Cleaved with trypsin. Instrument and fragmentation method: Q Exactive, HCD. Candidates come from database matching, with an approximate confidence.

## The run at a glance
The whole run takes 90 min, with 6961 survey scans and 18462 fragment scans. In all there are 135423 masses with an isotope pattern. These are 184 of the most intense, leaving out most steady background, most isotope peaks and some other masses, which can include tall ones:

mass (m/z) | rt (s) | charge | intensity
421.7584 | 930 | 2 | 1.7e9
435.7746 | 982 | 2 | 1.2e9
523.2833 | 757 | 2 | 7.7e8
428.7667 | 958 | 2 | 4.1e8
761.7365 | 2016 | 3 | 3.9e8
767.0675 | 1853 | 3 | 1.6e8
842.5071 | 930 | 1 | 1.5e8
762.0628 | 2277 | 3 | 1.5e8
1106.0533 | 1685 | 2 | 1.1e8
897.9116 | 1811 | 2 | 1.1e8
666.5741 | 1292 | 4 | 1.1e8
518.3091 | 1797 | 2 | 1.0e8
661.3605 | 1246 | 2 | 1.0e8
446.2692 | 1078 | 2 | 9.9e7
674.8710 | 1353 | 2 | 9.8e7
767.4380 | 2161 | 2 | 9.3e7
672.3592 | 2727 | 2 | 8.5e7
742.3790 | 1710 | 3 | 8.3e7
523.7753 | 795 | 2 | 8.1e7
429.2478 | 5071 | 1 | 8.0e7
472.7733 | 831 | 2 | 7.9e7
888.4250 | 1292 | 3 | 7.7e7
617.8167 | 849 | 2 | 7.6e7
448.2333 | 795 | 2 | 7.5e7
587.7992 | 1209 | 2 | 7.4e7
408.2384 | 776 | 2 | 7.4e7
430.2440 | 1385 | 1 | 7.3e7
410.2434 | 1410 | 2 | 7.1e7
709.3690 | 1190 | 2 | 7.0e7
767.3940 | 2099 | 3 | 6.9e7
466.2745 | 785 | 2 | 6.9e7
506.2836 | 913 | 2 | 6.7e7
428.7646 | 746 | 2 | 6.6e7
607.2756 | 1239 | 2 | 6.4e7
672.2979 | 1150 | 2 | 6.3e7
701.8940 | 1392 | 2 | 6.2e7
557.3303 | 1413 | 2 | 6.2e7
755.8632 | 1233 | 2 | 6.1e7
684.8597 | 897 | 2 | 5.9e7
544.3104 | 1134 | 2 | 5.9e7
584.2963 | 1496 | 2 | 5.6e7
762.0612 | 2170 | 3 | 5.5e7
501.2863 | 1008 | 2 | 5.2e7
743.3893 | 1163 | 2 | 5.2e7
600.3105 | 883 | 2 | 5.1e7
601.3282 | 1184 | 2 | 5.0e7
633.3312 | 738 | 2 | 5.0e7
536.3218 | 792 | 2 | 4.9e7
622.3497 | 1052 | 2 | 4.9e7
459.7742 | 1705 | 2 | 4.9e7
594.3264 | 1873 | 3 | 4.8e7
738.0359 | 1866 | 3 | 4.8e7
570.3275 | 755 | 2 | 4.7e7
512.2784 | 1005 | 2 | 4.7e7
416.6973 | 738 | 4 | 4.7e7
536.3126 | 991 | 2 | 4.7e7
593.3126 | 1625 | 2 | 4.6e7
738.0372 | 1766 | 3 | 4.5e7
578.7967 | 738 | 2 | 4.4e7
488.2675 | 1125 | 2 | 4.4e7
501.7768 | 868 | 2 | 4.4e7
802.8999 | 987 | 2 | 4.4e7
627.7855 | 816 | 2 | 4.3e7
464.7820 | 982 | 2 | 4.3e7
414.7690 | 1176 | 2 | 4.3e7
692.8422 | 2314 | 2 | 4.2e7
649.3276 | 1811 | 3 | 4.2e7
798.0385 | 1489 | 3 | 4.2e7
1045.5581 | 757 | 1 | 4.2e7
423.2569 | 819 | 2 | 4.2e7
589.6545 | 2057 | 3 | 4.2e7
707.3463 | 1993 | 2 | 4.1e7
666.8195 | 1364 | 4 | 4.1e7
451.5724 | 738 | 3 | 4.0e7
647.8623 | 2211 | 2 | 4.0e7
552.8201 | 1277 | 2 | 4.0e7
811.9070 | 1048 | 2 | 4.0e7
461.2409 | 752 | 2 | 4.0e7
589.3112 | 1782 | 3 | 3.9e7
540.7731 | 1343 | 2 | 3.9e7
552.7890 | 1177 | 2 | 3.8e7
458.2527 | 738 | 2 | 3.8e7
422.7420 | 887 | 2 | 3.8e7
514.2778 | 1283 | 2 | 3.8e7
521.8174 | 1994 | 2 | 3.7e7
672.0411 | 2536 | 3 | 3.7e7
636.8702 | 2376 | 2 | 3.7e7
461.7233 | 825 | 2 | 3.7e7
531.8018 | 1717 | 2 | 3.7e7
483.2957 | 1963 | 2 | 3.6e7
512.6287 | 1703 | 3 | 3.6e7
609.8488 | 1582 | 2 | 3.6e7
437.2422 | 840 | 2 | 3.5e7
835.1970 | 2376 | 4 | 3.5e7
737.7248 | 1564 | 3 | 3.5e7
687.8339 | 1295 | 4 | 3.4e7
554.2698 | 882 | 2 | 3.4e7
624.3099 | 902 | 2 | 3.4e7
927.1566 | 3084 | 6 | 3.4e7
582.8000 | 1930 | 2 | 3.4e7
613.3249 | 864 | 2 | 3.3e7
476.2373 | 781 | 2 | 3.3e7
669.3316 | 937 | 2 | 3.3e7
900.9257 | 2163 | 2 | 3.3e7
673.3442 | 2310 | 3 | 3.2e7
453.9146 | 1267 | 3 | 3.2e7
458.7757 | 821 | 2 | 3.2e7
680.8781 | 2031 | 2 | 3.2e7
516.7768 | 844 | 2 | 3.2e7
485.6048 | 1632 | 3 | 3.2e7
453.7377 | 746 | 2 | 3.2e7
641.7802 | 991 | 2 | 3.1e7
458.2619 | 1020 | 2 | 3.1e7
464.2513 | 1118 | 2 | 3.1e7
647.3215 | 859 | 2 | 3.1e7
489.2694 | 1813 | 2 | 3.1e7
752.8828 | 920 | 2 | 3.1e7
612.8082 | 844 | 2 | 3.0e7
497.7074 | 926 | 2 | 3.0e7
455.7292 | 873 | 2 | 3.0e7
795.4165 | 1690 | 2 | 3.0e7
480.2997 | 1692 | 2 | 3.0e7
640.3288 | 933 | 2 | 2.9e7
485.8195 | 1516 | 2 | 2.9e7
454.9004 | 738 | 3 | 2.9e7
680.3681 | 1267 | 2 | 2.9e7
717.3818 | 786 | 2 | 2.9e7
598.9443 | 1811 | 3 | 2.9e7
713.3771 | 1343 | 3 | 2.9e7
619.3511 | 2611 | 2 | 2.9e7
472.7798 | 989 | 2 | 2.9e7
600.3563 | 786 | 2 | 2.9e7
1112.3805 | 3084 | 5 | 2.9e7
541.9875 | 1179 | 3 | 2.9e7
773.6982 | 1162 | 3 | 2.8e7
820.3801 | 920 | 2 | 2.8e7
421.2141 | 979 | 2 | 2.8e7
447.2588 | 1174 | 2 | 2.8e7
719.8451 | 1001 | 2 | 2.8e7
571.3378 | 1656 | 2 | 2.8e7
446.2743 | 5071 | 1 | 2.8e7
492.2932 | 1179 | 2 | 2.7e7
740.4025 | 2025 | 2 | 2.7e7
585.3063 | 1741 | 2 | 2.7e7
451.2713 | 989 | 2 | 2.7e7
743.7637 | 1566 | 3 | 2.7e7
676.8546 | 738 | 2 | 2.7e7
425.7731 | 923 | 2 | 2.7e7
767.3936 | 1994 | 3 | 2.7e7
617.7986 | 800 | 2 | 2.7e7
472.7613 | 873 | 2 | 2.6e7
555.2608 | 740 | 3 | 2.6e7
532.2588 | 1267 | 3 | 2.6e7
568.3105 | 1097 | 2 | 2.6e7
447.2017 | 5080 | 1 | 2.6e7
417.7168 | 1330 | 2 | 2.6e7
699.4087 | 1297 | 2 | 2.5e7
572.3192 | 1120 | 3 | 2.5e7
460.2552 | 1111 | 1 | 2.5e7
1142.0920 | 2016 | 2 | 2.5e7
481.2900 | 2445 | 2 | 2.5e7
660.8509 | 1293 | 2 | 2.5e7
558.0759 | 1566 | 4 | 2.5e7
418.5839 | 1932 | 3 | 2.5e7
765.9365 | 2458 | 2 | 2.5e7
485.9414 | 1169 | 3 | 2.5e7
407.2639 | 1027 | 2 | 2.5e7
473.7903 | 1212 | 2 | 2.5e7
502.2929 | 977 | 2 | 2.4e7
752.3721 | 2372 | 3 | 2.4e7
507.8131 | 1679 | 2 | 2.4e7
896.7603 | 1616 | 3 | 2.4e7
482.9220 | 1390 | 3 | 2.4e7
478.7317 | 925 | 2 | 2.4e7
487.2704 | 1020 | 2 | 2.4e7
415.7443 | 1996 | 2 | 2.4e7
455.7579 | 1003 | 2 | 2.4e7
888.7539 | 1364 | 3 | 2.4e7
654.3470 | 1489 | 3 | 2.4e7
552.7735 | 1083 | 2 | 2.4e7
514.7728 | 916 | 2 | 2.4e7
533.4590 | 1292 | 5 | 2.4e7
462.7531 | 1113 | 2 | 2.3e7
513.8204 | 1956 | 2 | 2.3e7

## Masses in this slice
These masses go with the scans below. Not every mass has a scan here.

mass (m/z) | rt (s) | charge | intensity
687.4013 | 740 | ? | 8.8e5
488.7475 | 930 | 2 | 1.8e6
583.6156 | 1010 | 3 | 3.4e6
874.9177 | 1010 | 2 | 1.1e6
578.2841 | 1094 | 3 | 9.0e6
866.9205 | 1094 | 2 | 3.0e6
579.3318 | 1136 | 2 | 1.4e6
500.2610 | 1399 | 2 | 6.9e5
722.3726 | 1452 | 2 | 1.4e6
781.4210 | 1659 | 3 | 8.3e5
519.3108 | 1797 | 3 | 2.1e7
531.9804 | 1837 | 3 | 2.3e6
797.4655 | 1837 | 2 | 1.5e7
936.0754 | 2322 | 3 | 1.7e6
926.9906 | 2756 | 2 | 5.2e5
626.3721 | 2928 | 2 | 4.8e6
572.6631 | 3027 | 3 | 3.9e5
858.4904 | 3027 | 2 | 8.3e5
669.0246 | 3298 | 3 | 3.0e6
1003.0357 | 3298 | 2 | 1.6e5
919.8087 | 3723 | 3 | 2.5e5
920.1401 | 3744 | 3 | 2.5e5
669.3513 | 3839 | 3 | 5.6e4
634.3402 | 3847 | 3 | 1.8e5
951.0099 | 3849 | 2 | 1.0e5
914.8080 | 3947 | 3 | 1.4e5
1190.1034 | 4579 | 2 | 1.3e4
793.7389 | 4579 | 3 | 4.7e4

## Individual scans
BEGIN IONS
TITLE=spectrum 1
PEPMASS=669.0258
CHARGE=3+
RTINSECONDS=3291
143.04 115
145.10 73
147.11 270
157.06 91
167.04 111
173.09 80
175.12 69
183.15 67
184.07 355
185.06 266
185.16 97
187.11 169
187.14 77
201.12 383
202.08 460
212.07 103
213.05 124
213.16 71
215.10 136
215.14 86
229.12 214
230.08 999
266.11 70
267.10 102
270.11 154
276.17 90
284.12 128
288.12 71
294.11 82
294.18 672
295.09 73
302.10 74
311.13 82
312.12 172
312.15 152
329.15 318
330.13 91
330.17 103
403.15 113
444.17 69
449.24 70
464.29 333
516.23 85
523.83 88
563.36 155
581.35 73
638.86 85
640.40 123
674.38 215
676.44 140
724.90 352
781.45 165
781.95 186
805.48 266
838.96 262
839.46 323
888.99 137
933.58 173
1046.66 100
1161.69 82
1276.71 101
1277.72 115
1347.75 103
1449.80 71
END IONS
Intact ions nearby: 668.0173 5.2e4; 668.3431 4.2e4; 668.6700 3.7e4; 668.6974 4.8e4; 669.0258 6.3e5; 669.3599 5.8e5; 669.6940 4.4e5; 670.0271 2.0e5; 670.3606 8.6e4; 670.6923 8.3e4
Likeliest peptide: NDVDLTADDLKELVGIFK
Estimated probability: 0.99
Assignments:
y1 147.11
y2 294.18
y4 464.29
y5 563.36
y6 676.44
y7 805.48
y8 933.58
y9 1046.66
y9 2+ 523.83
y10 1161.69
y10 2+ 581.35
y11 1276.71
y11 2+ 638.86
y12 1347.75
y12 2+ 674.38
y13 2+ 724.90
y14 2+ 781.45
y15 2+ 838.96
b2 230.08
b3 329.15
b4 444.17
y2-H2O 276.17
b2-H2O 212.07
b2-NH3 213.05
b3-H2O 311.13
b3-NH3 312.12
a2 202.08
int TA-CO 145.10
int TA 173.09
int LV-CO 185.16
int DV-CO 187.11
int LT-CO 187.14
int DL-CO 201.12
int LV 213.16
int DV 215.10
int LT 215.14
int DL 229.12
int TAD-H2O 270.11
int TAD 288.12
int ADD 302.10
int DLT-H2O 312.15
int DVD 330.13
int DLT 330.17
int TADD 403.15
y14 2+ M+1 781.95
y15 2+ M+1 839.46
y11 M+1 1277.72

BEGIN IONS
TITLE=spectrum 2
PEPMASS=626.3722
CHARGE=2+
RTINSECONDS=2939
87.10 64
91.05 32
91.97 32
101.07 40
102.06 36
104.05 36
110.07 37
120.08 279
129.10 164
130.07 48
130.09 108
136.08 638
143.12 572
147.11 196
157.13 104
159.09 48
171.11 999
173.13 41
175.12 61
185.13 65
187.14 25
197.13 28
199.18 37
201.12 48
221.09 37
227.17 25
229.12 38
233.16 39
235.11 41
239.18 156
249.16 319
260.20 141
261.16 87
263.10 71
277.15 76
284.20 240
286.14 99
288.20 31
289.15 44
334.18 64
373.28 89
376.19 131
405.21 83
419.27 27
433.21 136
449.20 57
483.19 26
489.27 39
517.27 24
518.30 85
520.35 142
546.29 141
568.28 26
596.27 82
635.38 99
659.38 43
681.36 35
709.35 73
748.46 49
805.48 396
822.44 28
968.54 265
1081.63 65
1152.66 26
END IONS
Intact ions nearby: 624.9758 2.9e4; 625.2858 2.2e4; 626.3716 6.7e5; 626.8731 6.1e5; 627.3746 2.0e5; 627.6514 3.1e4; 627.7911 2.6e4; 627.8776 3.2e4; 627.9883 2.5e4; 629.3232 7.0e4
Likeliest peptide: VALYGIDFLIK
Estimated probability: 0.99
Assignments:
y1 147.11
y2 260.20
y3 373.28
y4 520.35
y5 635.38
y6 748.46
y7 805.48
y8 968.54
y9 1081.63
y10 1152.66
b2 171.11
b3 284.20
y1-H2O 129.10
y1-NH3 130.09
a2 143.12
int AL-CO 157.13
int AL 185.13
int LI-CO 199.18
int ID-CO 201.12
int YG 221.09
int LI 227.17
int ID 229.12
int FL-CO 233.16
int DF-CO 235.11
int LY-CO 249.16
int FL 261.16
int DF 263.10
int LY 277.15
int GID 286.14
int LYG 334.18
int IDF 376.19
int ALYG 405.21
int GIDF 433.21
int YGID 449.20
int IDFL 489.27
imm. F 120.08
imm. Y 136.08

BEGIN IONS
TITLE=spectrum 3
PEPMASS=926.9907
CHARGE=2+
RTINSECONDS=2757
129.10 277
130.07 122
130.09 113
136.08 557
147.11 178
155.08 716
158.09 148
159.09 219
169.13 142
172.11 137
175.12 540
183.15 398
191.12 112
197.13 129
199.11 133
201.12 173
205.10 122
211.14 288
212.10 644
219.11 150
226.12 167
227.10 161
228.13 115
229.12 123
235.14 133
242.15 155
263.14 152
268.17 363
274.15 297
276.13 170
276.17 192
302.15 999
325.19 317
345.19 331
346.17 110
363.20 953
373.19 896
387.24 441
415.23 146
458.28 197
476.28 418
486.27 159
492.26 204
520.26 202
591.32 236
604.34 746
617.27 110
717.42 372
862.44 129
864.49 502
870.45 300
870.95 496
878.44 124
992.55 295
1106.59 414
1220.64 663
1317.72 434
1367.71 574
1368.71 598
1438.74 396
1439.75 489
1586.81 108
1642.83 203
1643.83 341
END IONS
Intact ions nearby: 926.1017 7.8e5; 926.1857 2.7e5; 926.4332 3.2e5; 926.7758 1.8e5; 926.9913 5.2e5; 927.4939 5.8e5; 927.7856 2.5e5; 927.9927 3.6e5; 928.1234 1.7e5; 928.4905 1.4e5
Likeliest peptide: LPGFAFNNQFIQISTR
Estimated probability: 0.99
Assignments:
y1 175.12
y2 276.17
y3 363.20
y4 476.28
y5 604.34
y6 717.42
y7 864.49
y8 992.55
y9 1106.59
y10 1220.64
y11 1367.71
y12 1438.74
y14 1642.83
y15 2+ 870.45
b2 211.14
b3 268.17
b4 415.23
b5 486.27
y1-NH3 158.09
y3-NH3 346.17
y4-H2O 458.28
a2 183.15
a4 387.24
int PG 155.08
int FA-CO 191.12
int IS 201.12
int GF 205.10
int FA 219.11
int IQ 242.15
int QF 276.13
int PGF 302.15
int PGFA 373.19
int PGFAF 520.26
y15 2+ M+1 870.95
y11 M+1 1368.71
y12 M+1 1439.75
y14 M+1 1643.83

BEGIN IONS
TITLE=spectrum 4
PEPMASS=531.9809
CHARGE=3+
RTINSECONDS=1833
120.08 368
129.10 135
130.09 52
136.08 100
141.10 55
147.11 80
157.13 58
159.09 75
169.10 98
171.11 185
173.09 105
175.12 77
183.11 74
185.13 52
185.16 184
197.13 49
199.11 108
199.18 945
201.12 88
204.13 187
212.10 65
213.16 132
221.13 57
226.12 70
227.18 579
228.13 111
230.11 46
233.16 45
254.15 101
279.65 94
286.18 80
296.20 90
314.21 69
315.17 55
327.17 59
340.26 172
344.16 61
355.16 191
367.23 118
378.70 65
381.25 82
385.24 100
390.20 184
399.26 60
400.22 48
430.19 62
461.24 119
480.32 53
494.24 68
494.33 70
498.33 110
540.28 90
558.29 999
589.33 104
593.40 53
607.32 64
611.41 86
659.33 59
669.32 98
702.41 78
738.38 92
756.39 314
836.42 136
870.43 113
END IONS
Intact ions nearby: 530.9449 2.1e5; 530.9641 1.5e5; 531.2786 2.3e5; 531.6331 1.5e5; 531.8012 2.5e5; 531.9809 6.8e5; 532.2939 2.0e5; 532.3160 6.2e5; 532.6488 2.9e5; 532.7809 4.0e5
Likeliest peptide: LILVTAINPTPAGEGK
Estimated probability: 0.99
Assignments:
y1 147.11
y2 204.13
y4 390.20
y5 461.24
y6 558.29
y6 2+ 279.65
y7 659.33
y8 756.39
y8 2+ 378.70
y9 870.43
b2 227.18
b3 340.26
b6 611.41
y1-H2O 129.10
y1-NH3 130.09
y3-H2O 315.17
y6-H2O 540.28
y8-H2O 738.38
b6-H2O 593.40
a2 199.18
int PA-CO 141.10
int AI-CO 157.13
int PA 169.10
int PT-CO 171.11
int TA 173.09
int VT-H2O 183.11
int AI 185.13
int LV-CO 185.16
int PT 199.11
int VT 201.12
int NP 212.10
int LV 213.16
int PAG 226.12
int IN 228.13
int TAI 286.18
int LVT-H2O 296.20
int LVT 314.21
int TPAG 327.17
int PAGE 355.16
int LVTA 385.24
int TAIN 400.22

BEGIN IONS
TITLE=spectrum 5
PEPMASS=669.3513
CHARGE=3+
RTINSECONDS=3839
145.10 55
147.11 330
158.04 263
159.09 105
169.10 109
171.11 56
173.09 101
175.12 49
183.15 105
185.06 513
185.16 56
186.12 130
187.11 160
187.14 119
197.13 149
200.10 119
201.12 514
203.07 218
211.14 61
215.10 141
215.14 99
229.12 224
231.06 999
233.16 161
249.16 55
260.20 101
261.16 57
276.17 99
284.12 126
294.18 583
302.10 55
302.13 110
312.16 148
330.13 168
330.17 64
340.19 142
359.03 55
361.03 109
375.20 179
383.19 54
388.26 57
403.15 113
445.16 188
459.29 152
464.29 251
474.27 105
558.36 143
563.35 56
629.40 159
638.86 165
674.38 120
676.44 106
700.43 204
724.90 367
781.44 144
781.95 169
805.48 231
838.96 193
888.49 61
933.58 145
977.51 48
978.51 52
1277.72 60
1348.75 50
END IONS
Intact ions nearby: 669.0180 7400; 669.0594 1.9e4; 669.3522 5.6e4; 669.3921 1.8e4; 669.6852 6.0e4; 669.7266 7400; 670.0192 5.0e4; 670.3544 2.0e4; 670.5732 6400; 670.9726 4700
Compared with scan 1, this peptide measures about 0.98 Da heavier. The peaks in common include scan 1's y6, y7, y8, y11 2+, y12 2+, y13 2+, y14 2+ and y15 2+. Moved by the same mass: scan 1's b2 to 231.06, b3 to 330.13, b4 to 445.16.
Likeliest peptide: N[Deamidated]DVDLTADDLKELVGIFK
Estimated probability: 0.98
Assignments:
y1 147.11
y2 294.18
y4 464.29
y5 563.35
y6 676.44
y7 805.48
y8 933.58
y11 2+ 638.86
y12 2+ 674.38
y13 2+ 724.90
y14 2+ 781.44
y15 2+ 838.96
y16 2+ 888.49
b2 231.06
b3 330.13
b4 445.16
y2-H2O 276.17
a2 203.07
a3 302.13
int TA-CO 145.10
int GI 171.11
int TA 173.09
int DV-CO 187.11
int LT-CO 187.14
int LT-H2O 197.13
int DL-CO 201.12
int DV 215.10
int LT 215.14
int DL 229.12
int IF-CO 233.16
int IF 261.16
int ADD 302.10
int DLT-H2O 312.16
int DLT 330.17
int TADD 403.15
y14 2+ M+1 781.95

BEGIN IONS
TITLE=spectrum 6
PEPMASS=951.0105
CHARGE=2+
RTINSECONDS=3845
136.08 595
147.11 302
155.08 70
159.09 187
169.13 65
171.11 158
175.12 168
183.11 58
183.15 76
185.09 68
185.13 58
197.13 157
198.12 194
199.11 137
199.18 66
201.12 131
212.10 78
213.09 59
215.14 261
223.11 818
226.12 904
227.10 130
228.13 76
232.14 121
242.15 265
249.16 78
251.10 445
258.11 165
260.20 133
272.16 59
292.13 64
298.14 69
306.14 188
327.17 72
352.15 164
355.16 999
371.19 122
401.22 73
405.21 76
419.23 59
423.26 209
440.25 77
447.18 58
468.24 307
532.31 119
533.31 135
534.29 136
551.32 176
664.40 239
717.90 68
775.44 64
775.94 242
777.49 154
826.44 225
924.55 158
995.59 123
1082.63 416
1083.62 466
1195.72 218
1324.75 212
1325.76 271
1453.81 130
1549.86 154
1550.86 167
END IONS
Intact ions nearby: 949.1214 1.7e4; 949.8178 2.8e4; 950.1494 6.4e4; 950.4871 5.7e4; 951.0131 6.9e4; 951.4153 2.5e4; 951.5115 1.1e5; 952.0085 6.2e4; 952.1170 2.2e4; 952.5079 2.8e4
Likeliest peptide: SYTPQEISAFILQYIK
Estimated probability: 0.99
Assignments:
y1 147.11
y2 260.20
y3 423.26
y4 551.32
y5 664.40
y6 777.49
y7 924.55
y8 995.59
y9 1082.63
y10 1195.72
y11 1324.75
y13 1549.86
y13 2+ 775.44
b2 251.10
b3 352.15
y4-H2O 533.31
y4-NH3 534.29
y12-H2O 2+ 717.90
a2 223.11
int ISA 272.16
int SAF 306.14
int TPQ 327.17
int PQE 355.16
int QEI 371.19
int LQY 405.21
int ISAF 419.23
int PQEI 468.24
imm. Y 136.08
y9 M+1 1083.62
y11 M+1 1325.76
y13 M+1 1550.86

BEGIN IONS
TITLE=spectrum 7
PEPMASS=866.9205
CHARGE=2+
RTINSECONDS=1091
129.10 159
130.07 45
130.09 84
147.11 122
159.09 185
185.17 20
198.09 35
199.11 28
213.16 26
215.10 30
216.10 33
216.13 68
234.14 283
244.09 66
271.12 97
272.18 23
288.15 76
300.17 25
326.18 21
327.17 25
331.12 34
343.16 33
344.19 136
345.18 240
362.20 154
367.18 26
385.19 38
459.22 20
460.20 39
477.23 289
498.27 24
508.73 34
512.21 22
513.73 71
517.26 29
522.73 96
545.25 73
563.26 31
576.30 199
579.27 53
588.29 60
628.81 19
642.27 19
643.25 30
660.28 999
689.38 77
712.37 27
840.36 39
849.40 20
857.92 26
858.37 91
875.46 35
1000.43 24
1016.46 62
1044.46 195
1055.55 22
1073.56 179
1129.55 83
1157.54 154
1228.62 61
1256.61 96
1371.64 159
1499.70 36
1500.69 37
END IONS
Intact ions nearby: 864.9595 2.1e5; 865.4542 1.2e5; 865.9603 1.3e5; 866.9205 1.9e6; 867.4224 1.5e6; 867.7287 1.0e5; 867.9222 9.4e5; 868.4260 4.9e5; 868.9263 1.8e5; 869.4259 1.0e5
Likeliest peptide: MRQEDPTWIVDQSK
Estimated probability: 0.99
Assignments:
y1 147.11
y2 234.14
y3 362.20
y4 477.23
y5 576.30
y6 689.38
y7 875.46
y9 1073.56
b2 288.15
b4 545.25
b5 660.28
b7 858.37
b8 1044.46
b8 2+ 522.73
b9 1157.54
b9 2+ 579.27
b10 1256.61
b10 2+ 628.81
b11 1371.64
b12 1499.70
y1-H2O 129.10
y1-NH3 130.09
y2-H2O 216.13
y3-H2O 344.19
y3-NH3 345.18
y4-H2O 459.22
y4-NH3 460.20
y9-H2O 1055.55
b2-NH3 271.12
b5-H2O 642.27
b5-NH3 643.25
b7-H2O 840.36
b8-H2O 2+ 513.73
a4 517.26
a8 1016.46
a9 1129.55
a10 1228.62
precursor-H2O 2+ 857.92
int IV-CO 185.17
int QS-H2O 198.09
int PT 199.11
int IV 213.16
int VD 215.10
int QS 216.10
int DQ 244.09
int WI-CO 272.18
int WI 300.17
int DQS 331.12
int VDQ 343.16
int PTW-H2O 367.18
int PTW 385.19
int PTWI 498.27
int PTWIVD 712.37
imm. W 159.09
b12 M+1 1500.69

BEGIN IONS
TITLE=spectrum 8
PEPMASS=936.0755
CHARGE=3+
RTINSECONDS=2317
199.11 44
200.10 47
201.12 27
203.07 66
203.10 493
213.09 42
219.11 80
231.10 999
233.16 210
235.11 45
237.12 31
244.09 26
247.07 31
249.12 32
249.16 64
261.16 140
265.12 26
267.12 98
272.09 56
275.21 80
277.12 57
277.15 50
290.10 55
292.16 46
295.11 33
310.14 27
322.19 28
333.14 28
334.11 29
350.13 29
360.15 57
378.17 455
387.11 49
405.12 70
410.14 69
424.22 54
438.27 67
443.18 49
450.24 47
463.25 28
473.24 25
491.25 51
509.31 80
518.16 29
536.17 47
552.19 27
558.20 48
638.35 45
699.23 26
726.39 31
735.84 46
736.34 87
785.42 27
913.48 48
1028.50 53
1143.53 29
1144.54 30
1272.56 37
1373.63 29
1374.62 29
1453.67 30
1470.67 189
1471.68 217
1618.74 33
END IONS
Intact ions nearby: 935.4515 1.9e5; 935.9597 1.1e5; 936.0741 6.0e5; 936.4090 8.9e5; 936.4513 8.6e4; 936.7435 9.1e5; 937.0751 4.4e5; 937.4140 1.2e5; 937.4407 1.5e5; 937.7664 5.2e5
Likeliest peptide: TEFLYMDSSDFPTEDDQFEAYKK
Estimated probability: 0.99
Assignments:
y2 275.21
y3 438.27
y4 509.31
y5 638.35
y6 785.42
y7 913.48
y8 1028.50
y9 1143.53
y10 1272.56
y11 1373.63
y12 1470.67
y12 2+ 735.84
b2 231.10
b3 378.17
b4 491.25
b2-H2O 213.09
b3-H2O 360.15
b4-H2O 473.24
a2 203.10
a4 463.25
int PT 199.11
int DS 203.07
int FL-CO 233.16
int AY 235.11
int DQ 244.09
int MD 247.07
int EF-CO 249.12
int LY-CO 249.16
int FL 261.16
int YM-CO 267.12
int DSS-H2O 272.09
int EF 277.12
int LY 277.15
int DSS 290.10
int YK 292.16
int YM 295.11
int MDS 334.11
int SDF 350.13
int DSSD 405.12
int YMD 410.14
int FLY 424.22
int PTED 443.18
int PTEDD 558.20
y9 M+1 1144.54
y11 M+1 1374.62
y12 M+1 1471.68

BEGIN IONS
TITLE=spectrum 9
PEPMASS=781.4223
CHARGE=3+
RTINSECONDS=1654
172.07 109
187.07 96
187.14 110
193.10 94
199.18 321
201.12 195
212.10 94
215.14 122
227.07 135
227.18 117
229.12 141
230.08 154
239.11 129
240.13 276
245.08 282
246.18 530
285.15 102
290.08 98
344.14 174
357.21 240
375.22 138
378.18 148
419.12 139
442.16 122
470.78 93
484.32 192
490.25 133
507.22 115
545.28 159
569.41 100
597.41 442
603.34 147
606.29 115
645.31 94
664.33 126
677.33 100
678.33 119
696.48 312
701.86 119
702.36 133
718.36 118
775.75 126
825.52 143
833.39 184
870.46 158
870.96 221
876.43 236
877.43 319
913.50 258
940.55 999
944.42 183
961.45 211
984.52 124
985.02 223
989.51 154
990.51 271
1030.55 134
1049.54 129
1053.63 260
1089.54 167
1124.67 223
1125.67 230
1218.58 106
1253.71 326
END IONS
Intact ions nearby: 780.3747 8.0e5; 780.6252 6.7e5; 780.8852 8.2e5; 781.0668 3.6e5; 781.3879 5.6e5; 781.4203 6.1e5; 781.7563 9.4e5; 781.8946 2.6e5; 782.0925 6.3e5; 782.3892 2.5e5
Likeliest peptide: RLTILVEDLAEKQDDIDEVK
Estimated probability: 0.99
Assignments:
y2 246.18
y3 375.22
y4 490.25
y5 603.34
y6 718.36
y7 833.39
y8 961.45
y9 1089.54
y9 2+ 545.28
y10 1218.58
y11 2+ 645.31
y12 2+ 701.86
b4 484.32
b5 597.41
b6 696.48
b7 825.52
b8 940.55
b8 2+ 470.78
b9 1053.63
b10 1124.67
b11 1253.71
b15 2+ 870.46
b17 2+ 984.52
y3-H2O 357.21
y8-NH3 944.42
precursor-NH3 3+ 775.75
int LT-CO 187.14
int IL-CO 199.18
int VE-CO 201.12
int LT 215.14
int ED-H2O 227.07
int IL 227.18
int VE 229.12
int ED 245.08
int VED 344.14
y12 2+ M+1 702.36
b15 2+ M+1 870.96
b17 2+ M+1 985.02
b10 M+1 1125.67

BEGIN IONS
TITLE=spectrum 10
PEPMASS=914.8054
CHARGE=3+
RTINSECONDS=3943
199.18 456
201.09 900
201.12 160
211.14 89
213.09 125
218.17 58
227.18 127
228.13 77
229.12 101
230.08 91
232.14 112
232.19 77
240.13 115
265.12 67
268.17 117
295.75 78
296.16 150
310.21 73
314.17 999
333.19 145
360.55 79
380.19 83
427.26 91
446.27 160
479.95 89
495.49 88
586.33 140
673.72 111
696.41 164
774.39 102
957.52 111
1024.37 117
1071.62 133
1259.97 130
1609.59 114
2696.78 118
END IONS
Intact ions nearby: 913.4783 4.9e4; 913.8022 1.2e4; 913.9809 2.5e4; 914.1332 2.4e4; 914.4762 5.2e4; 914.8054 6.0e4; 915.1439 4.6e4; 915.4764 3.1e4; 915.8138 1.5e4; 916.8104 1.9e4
Likeliest peptide: EAIILATENDAGN[Deamidated]GVAMLFNHLLTGR via the M+1 peak
Estimated probability: 0.70
Not ruled out: EAIILATEN[Deamidated]DAGNGVAMLFNHLLTGR via the M+1 peak, 0.15; something else, 0.15
Assignments, assuming the first:
y2 232.14
y3 333.19
y4 446.27
y6 696.41
y8 957.52
b2 201.09
b3 314.17
b4 427.26
b3-H2O 296.16
int II-CO 199.18
int II 227.18
int GVA 228.13
int ND 230.08

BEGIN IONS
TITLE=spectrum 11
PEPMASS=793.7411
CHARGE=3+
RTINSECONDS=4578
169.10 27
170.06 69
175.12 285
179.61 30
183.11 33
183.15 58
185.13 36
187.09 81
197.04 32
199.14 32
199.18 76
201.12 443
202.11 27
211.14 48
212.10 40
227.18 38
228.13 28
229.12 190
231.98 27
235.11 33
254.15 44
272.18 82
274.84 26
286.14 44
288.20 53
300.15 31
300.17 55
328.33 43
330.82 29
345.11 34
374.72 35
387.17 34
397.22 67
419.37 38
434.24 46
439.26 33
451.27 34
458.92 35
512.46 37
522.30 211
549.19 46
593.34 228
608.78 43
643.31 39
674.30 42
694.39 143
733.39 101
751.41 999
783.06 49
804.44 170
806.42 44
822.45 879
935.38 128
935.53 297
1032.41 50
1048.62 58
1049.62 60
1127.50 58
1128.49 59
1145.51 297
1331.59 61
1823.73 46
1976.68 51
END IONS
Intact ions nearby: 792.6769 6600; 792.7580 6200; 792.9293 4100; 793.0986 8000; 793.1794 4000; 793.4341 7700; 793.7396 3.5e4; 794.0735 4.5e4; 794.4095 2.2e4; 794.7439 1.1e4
Likeliest peptide: DIGTGFNDDPLWLIAGTAAYLR
Estimated probability: 0.99
Assignments:
y1 175.12
y2 288.20
y3 451.27
y4 522.30
y5 593.34
y6 694.39
y7 751.41
y8 822.45
y9 935.53
y10 1048.62
b2 229.12
b3 286.14
b9 935.38
b11 1145.51
b12 1331.59
y3-NH3 434.24
y7-H2O 733.39
y8-H2O 804.44
b11-H2O 1127.50
b11-NH3 1128.49
a2 201.12
int PL-CO 183.15
int IA 185.13
int LI-CO 199.18
int PL 211.14
int LI 227.18
int AY 235.11
int LW-CO 272.18
int LW 300.17
int NDD 345.11
int PLW 397.22
y10 M+1 1049.62

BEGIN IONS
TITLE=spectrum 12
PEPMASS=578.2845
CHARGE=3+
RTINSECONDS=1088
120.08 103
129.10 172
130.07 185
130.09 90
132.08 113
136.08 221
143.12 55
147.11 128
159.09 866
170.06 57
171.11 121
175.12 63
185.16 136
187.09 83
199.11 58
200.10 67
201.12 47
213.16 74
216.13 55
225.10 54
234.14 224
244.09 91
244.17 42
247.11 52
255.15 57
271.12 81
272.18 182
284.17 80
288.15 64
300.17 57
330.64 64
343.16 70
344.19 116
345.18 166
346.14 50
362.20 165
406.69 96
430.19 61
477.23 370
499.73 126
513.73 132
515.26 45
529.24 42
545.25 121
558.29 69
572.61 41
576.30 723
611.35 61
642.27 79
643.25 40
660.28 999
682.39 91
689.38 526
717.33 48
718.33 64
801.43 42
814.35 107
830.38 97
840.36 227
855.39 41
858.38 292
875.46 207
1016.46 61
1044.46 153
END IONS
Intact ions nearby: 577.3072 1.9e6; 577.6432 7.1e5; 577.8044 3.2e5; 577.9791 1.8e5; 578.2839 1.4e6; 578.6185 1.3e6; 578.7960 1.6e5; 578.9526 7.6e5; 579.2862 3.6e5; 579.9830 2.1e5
The same neutral mass as scan 7, in a different charge state and at about the same time. Shared peaks include that scan's b8, y1, y2, y3, y4, y5, y6 and y7.
Likeliest peptide: MRQEDPTWIVDQSK
Estimated probability: 0.99
Assignments:
y1 147.11
y2 234.14
y3 362.20
y4 477.23
y5 576.30
y6 689.38
y7 875.46
b2 288.15
b4 545.25
b5 660.28
b5 2+ 330.64
b7 858.38
b8 1044.46
y1-H2O 129.10
y1-NH3 130.09
y2-H2O 216.13
y3-H2O 344.19
y3-NH3 345.18
y5-H2O 558.29
b2-NH3 271.12
b5-H2O 642.27
b5-NH3 643.25
b7-H2O 840.36
b8-H2O 2+ 513.73
a7 830.38
a8 1016.46
int PT-CO 171.11
int IV-CO 185.16
int PT 199.11
int IV 213.16
int DQ 244.09
int WI-CO 272.18
int WI 300.17
int VDQ 343.16
int VDQS 430.19
int RQED 529.24
imm. W 159.09

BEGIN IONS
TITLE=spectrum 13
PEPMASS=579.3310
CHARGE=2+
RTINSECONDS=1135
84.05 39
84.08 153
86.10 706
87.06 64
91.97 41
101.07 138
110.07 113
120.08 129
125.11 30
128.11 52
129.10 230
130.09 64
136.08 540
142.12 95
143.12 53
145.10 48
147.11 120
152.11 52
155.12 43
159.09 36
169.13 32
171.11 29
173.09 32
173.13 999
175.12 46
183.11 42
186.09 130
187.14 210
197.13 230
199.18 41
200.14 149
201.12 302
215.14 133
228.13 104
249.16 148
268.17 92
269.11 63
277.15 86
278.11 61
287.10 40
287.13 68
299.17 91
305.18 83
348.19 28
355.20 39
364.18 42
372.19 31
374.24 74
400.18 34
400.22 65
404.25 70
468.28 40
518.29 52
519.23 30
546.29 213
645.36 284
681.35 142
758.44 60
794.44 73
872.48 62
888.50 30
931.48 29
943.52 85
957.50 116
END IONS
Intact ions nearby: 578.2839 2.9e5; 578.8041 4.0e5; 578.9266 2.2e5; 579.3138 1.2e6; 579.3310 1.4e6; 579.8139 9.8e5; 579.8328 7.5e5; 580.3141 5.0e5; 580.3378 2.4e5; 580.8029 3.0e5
Likeliest peptide: LTANIVGDNLK
Estimated probability: 0.99
Assignments:
y1 147.11
y3 374.24
y5 546.29
y6 645.36
y7 758.44
y8 872.48
y9 943.52
b2 215.14
b4 400.22
y1-H2O 129.10
y1-NH3 130.09
b2-H2O 197.13
b3-H2O 268.17
a2 187.14
int GDN 287.10
int TAN 287.13
int ANI 299.17
int GDNL 400.18
imm. K-NH3 84.08
imm. L/I 86.10
imm. N 87.06

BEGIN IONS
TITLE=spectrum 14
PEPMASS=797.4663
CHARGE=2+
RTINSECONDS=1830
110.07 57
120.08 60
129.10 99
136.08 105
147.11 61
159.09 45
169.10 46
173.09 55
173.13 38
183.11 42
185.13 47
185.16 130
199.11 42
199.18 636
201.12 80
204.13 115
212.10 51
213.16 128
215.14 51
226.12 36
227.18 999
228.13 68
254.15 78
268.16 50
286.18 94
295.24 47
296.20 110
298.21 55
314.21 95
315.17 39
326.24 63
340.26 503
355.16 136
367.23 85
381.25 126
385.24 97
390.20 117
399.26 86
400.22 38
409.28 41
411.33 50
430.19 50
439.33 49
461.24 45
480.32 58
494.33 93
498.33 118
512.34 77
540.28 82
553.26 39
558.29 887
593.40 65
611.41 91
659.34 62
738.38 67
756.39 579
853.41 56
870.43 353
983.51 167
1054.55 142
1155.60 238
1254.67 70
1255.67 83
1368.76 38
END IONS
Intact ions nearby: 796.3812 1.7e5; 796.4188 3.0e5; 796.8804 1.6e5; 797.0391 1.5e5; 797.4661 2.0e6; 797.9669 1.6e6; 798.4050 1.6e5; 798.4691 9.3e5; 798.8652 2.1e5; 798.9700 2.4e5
The same neutral mass as scan 4, at another charge and at about the same time. Shared peaks include scan 4's y1, y2, y4, y5, y6, y7, y8 and y9.
Likeliest peptide: LILVTAINPTPAGEGK
Estimated probability: 0.99
Assignments:
y1 147.11
y2 204.13
y4 390.20
y5 461.24
y6 558.29
y7 659.34
y8 756.39
y9 870.43
y10 983.51
y11 1054.55
y12 1155.60
y13 1254.67
b2 227.18
b3 340.26
b4 439.33
b6 611.41
y1-H2O 129.10
y3-H2O 315.17
y6-H2O 540.28
y8-H2O 738.38
y9-NH3 853.41
b6-H2O 593.40
a2 199.18
a4 411.33
int PA 169.10
int TA 173.09
int VT-CO 173.13
int VT-H2O 183.11
int AI 185.13
int LV-CO 185.16
int PT 199.11
int VT 201.12
int NP 212.10
int LV 213.16
int PAG 226.12
int IN 228.13
int TAI-H2O 268.16
int TAI 286.18
int LVT-H2O 296.20
int LVT 314.21
int ILV 326.24
int PAGE 355.16
int LVTA 385.24
int TAIN 400.22
int PTPAGE 553.26
y13 M+1 1255.67

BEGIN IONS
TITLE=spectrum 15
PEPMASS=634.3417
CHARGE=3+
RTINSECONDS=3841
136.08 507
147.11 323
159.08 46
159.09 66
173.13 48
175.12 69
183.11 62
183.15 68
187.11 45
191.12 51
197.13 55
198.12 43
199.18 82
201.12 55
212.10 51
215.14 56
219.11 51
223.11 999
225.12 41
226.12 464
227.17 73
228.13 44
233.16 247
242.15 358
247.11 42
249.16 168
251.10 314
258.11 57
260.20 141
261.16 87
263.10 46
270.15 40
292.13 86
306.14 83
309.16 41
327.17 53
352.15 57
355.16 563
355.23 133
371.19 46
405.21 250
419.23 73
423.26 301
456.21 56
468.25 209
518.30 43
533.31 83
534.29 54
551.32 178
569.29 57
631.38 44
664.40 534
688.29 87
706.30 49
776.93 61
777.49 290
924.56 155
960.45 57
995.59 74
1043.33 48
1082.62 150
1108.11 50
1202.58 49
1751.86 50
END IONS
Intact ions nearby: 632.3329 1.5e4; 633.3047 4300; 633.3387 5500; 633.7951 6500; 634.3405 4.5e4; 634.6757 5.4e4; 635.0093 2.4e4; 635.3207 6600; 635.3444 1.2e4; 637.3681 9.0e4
The same neutral mass as scan 6, in a different charge state and at about the same time. The peaks in common include that scan's y2, y3, y4, y5, y6, y7, y8 and y9.
Likeliest peptide: SYTPQEISAFILQYIK
Estimated probability: 0.99
Assignments:
y1 147.11
y2 260.20
y3 423.26
y4 551.32
y5 664.40
y6 777.49
y7 924.56
y8 995.59
y9 1082.62
b2 251.10
b3 352.15
b6 706.30
y4-H2O 533.31
y4-NH3 534.29
b6-H2O 688.29
a2 223.11
int SA 159.08
int IS-CO 173.13
int IS-H2O 183.11
int AF-CO 191.12
int PQ-CO 198.12
int IL-CO 199.18
int IS 201.12
int AF 219.11
int PQ 226.12
int IL 227.17
int FI-CO 233.16
int LQ 242.15
int QE 258.11
int FI 261.16
int QY 292.13
int SAF 306.14
int TPQ-H2O 309.16
int TPQ 327.17
int PQE 355.16
int ILQ 355.23
int QEI 371.19
int LQY 405.21
int ISAF 419.23
int TPQE 456.21
int PQEI 468.25
int ILQY 518.30
imm. Y 136.08

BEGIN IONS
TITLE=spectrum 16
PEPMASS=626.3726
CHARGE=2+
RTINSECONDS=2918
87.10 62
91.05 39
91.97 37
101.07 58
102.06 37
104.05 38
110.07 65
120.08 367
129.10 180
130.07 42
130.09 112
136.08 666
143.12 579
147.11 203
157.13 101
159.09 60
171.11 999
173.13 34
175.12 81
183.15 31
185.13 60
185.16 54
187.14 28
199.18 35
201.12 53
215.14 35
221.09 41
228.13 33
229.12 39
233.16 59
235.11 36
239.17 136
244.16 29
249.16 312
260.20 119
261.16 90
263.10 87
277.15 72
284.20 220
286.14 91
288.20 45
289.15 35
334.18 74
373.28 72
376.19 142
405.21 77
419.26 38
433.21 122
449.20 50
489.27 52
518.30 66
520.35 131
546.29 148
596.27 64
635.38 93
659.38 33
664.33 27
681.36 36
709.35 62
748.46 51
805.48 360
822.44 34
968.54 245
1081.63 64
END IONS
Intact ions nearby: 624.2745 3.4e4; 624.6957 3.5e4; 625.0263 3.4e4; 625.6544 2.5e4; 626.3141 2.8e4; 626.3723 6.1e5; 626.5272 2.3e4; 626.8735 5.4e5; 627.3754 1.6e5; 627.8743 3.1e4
The same precursor as scan 2 and at about the same time. Recurring here: that scan's y2, y3, y4, y5, y6, y7, y8 and y9.
Likeliest peptide: VALYGIDFLIK
Estimated probability: 0.99
Assignments:
y1 147.11
y2 260.20
y3 373.28
y4 520.35
y5 635.38
y6 748.46
y7 805.48
y8 968.54
y9 1081.63
b2 171.11
b3 284.20
y1-H2O 129.10
y1-NH3 130.09
a2 143.12
int AL-CO 157.13
int AL 185.13
int ID-CO 201.12
int YG 221.09
int ID 229.12
int FL-CO 233.16
int DF-CO 235.11
int LY-CO 249.16
int FL 261.16
int DF 263.10
int LY 277.15
int GID 286.14
int LYG 334.18
int IDF 376.19
int ALYG 405.21
int GIDF 433.21
int YGID 449.20
int IDFL 489.27
imm. F 120.08
imm. Y 136.08

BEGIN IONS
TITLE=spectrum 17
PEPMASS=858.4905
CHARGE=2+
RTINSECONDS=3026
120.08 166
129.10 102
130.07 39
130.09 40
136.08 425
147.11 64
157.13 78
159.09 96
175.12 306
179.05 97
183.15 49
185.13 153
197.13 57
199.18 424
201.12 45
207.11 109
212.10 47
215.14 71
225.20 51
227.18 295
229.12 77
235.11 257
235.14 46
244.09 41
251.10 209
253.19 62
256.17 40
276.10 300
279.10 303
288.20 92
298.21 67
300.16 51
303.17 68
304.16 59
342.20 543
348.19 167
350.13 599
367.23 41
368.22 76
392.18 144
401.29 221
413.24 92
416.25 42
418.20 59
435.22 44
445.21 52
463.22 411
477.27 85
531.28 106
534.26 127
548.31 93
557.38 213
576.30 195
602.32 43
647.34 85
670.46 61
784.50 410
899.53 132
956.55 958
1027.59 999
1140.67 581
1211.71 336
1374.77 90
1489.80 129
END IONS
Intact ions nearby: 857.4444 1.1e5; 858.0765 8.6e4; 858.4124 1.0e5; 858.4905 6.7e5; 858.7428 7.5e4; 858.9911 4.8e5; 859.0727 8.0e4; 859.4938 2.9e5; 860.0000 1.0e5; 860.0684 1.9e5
Likeliest peptide: LLDYALAGDNIGVLLR
Estimated probability: 0.99
Assignments:
y1 175.12
y2 288.20
y3 401.29
y5 557.38
y6 670.46
y7 784.50
y8 899.53
y9 956.55
y10 1027.59
y11 1140.67
y12 1211.71
y13 1374.77
y14 1489.80
b2 227.18
b3 342.20
b5 576.30
a2 199.18
a5 548.31
int AL-CO 157.13
int AL 185.13
int LD-CO 201.12
int YA-CO 207.11
int LD 229.12
int YA 235.11
int AGD 244.09
int DY-CO 251.10
int ALA 256.17
int DY 279.10
int YAL 348.19
int DYA 350.13
int LDY 392.18
int LDYA 463.22
imm. Y 136.08

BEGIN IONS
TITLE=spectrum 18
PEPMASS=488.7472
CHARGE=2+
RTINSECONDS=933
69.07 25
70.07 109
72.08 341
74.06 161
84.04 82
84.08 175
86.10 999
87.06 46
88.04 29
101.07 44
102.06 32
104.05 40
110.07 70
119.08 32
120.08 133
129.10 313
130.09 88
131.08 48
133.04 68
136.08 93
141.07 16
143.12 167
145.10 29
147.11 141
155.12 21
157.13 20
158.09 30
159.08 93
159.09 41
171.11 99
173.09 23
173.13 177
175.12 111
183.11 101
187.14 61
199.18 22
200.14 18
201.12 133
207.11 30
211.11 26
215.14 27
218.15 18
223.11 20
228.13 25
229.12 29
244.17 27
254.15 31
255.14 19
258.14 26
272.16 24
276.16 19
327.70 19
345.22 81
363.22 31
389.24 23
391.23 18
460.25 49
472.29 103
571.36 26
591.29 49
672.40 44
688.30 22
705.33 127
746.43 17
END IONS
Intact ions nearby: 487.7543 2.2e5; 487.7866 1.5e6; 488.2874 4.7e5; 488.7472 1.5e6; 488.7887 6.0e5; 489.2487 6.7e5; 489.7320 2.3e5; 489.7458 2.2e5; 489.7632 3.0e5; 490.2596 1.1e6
Likeliest peptide: TGINMDAVR
Estimated probability: 0.99
Assignments:
y1 175.12
y3 345.22
y4 460.25
y5 591.29
y6 705.33
b2 159.08
b3 272.16
y1-NH3 158.09
y6-NH3 688.30
b2-H2O 141.07
b3-H2O 254.15
a1 74.06
a2 131.08
a3 244.17
int GI-CO 143.12
int GI 171.11
int IN-CO 200.14
int IN 228.13
imm. V 72.08
imm. L/I 86.10
imm. N 87.06
imm. D 88.04
imm. M 104.05

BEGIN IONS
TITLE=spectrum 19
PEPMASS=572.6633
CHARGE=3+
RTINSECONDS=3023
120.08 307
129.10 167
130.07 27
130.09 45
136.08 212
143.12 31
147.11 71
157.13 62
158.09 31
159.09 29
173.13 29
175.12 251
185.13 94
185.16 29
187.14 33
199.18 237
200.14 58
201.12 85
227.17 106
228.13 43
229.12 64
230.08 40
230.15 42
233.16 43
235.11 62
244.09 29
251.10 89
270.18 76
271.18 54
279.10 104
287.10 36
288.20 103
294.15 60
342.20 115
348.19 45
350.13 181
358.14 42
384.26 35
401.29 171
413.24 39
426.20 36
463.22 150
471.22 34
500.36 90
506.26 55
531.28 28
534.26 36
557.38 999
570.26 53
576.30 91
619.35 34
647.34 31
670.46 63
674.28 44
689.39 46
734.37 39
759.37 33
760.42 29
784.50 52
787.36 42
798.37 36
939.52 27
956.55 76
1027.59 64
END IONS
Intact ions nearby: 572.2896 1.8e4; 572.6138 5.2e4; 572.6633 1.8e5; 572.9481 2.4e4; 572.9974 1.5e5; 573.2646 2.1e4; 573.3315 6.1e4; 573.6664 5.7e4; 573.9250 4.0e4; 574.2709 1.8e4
The same neutral mass as scan 17, in a different charge state and at about the same time. The peaks in common include scan 17's y1, y2, y3, y5, y6, y7, y9 and y10.
Likeliest peptide: LLDYALAGDNIGVLLR
Estimated probability: 0.99
Assignments:
y1 175.12
y2 288.20
y3 401.29
y4 500.36
y5 557.38
y6 670.46
y7 784.50
y9 956.55
y10 1027.59
b2 227.17
b3 342.20
b5 576.30
b6 689.39
b7 760.42
y1-NH3 158.09
y2-NH3 271.18
y3-NH3 384.26
y9-NH3 939.52
a2 199.18
int AL-CO 157.13
int AL 185.13
int NI-CO 200.14
int LD-CO 201.12
int NI 228.13
int LD 229.12
int DN 230.08
int YA 235.11
int AGD 244.09
int DY-CO 251.10
int IGV 270.18
int DY 279.10
int GDN 287.10
int YAL 348.19
int DYA 350.13
int AGDN 358.14
int LDYA 463.22
imm. Y 136.08

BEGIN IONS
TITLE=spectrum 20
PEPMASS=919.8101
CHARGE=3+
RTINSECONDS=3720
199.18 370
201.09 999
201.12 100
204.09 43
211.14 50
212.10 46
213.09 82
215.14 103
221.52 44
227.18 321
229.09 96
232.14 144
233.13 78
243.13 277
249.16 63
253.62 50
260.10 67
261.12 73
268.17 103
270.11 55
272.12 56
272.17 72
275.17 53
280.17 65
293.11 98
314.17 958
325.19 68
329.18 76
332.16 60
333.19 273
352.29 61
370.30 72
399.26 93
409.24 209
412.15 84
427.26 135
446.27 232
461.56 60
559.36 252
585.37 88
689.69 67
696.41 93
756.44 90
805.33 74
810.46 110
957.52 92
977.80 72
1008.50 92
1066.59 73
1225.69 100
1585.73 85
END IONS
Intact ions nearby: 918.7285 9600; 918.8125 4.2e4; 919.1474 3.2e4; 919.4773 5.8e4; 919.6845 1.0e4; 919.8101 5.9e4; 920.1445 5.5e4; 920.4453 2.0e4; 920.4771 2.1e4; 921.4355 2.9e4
Likeliest peptide: EAIILATENDAGNGVAM[Oxidation]LFNHLLTGR via the M+1 peak
Estimated probability: 0.75
Not ruled out: EAIILATENDAGN[Deamidated]GVAM[Oxidation]LFNHLLTGR, 0.10; something else, 0.15
Assignments, assuming the first:
y2 232.14
y3 333.19
y4 446.27
y5 559.36
y6 696.41
y7 810.46
y8 957.52
b2 201.09
b3 314.17
b4 427.26
b4-H2O 409.24
a4 399.26
int II-CO 199.18
int LT 215.14
int II 227.18
int GNG 229.09
int M[Oxidation]L 261.12
int AM[Oxidation]L 332.16

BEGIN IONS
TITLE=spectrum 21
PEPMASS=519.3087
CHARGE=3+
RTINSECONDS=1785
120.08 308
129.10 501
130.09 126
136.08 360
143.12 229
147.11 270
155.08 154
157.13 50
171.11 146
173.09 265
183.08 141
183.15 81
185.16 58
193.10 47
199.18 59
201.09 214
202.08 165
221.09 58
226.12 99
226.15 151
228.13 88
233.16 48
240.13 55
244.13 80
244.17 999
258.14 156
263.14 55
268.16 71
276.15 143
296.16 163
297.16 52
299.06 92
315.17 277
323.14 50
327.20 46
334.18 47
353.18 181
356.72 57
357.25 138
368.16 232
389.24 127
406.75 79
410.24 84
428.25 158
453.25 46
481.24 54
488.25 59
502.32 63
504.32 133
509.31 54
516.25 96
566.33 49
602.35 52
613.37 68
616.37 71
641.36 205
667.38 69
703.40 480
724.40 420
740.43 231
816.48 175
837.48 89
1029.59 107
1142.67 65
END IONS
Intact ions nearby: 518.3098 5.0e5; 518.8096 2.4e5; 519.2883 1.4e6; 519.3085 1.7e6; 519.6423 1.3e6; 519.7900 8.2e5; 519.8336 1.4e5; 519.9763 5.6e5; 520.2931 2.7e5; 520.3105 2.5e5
Likeliest peptide: VADKLNVISNLLEK
Estimated probability: 0.99
Assignments:
y1 147.11
y2 276.15
y3 389.24
y4 502.32
y5 616.37
y6 703.40
y7 816.48
y9 1029.59
y10 1142.67
b2 171.11
b6 641.36
b7 740.43
y1-H2O 129.10
y1-NH3 130.09
b5-H2O 509.31
a2 143.12
a3 258.14
a6 613.37
int ADK 315.17
int LNV 327.20
int ADKL 428.25

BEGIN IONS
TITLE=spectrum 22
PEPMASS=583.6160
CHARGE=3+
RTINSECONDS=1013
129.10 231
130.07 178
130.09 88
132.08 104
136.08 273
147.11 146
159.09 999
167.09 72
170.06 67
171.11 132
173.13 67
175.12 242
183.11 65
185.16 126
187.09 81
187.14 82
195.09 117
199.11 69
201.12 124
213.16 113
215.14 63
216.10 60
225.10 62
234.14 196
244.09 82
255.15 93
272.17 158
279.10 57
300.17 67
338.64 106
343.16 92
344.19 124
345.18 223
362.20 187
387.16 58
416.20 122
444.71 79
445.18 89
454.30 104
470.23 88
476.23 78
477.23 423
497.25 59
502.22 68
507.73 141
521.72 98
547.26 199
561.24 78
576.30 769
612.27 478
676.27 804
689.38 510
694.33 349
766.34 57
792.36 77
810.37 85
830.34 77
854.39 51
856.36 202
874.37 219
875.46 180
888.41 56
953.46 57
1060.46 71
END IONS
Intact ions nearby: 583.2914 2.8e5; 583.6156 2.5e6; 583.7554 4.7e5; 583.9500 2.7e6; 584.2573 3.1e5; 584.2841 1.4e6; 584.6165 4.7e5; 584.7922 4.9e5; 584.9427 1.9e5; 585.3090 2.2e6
Compared with scan 12, the neutral mass is about 15.99 Da heavier. Shared peaks include scan 12's y1, y2, y3, y4, y5, y6 and y7. Moved by the same mass, divided by the ion's charge: scan 12's b4 to 561.24, b5 to 676.27, b5 2+ to 338.64, b7 to 874.37, b8 to 1060.46.
Likeliest peptide: M[Oxidation]RQEDPTWIVDQSK
Estimated probability: 0.99
Assignments:
y1 147.11
y2 234.14
y3 362.20
y4 477.23
y5 576.30
y6 689.38
y7 875.46
b4 561.24
b5 676.27
b5 2+ 338.64
b6 2+ 387.16
b7 874.37
b8 1060.46
y1-H2O 129.10
y1-NH3 130.09
y3-H2O 344.19
y3-NH3 345.18
b4-CH4SO 497.25
b5-CH4SO 612.27
b7-CH4SO 810.37
b7-H2O 856.36
b8-H2O 2+ 521.72
int PT-CO 171.11
int IV-CO 185.16
int PT 199.11
int IV 213.16
int QS 216.10
int DQ 244.09
int WI-CO 272.17
int WI 300.17
int VDQ 343.16
imm. W 159.09

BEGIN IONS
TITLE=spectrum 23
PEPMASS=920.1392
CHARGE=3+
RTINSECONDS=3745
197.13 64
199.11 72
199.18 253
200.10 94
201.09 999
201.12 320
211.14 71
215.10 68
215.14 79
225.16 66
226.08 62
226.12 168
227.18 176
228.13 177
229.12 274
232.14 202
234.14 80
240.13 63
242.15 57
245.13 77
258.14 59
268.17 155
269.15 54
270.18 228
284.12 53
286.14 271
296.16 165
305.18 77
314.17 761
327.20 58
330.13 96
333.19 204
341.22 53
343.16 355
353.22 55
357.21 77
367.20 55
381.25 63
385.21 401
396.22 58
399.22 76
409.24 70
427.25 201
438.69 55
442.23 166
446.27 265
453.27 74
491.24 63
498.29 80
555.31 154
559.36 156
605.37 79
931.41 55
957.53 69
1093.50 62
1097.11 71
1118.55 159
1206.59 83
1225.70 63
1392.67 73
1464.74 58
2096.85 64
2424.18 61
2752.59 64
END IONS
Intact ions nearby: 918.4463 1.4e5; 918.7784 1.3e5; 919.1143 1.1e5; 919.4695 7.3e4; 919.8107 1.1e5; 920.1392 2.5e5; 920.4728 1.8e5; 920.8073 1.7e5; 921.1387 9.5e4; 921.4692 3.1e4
Likeliest peptide: EAIILATENDAGN[Deamidated]GVAM[Oxidation]LFNHLLTGR via the M+1 peak
Estimated probability: 0.60
Not ruled out: EAIILATENDAGNGVAM[Oxidation]LFNHLLTGR via the M+2 peak, 0.15; EAIILATEN[Deamidated]DAGNGVAM[Oxidation]LFNHLLTGR via the M+1 peak, 0.10
Assignments, assuming the first:
y2 232.14
y3 333.19
y4 446.27
y5 559.36
y8 957.53
b2 201.09
b3 314.17
b4 427.25
b3-H2O 296.16
b4-H2O 409.24
int GVA 228.13
int N[Deamidated]GVA 343.16

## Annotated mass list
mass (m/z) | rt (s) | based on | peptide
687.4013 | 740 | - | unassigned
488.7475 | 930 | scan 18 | TGINMDAVR
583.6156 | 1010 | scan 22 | M[Oxidation]RQEDPTWIVDQSK
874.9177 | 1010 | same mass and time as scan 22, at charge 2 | M[Oxidation]RQEDPTWIVDQSK
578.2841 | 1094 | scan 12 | MRQEDPTWIVDQSK
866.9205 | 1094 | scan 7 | MRQEDPTWIVDQSK
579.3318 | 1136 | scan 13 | LTANIVGDNLK
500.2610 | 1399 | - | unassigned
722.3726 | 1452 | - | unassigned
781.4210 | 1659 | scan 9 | RLTILVEDLAEKQDDIDEVK
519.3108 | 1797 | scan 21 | VADKLNVISNLLEK
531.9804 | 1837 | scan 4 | LILVTAINPTPAGEGK
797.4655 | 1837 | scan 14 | LILVTAINPTPAGEGK
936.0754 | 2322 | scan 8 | TEFLYMDSSDFPTEDDQFEAYKK
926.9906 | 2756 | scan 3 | LPGFAFNNQFIQISTR
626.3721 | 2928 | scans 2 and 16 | VALYGIDFLIK
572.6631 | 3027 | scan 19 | LLDYALAGDNIGVLLR
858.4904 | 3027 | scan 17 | LLDYALAGDNIGVLLR
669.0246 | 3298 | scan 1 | NDVDLTADDLKELVGIFK
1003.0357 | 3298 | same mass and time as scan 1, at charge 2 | NDVDLTADDLKELVGIFK
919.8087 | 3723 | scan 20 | EAIILATENDAGNGVAM[Oxidation]LFNHLLTGR via the M+1 peak (uncertain)
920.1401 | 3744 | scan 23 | EAIILATENDAGN[Deamidated]GVAM[Oxidation]LFNHLLTGR via the M+1 peak (uncertain)
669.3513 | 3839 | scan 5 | N[Deamidated]DVDLTADDLKELVGIFK
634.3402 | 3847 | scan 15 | SYTPQEISAFILQYIK
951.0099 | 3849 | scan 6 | SYTPQEISAFILQYIK
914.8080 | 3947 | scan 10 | EAIILATENDAGN[Deamidated]GVAMLFNHLLTGR via the M+1 peak (uncertain)
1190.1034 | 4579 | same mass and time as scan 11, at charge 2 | DIGTGFNDDPLWLIAGTAAYLR
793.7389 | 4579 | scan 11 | DIGTGFNDDPLWLIAGTAAYLR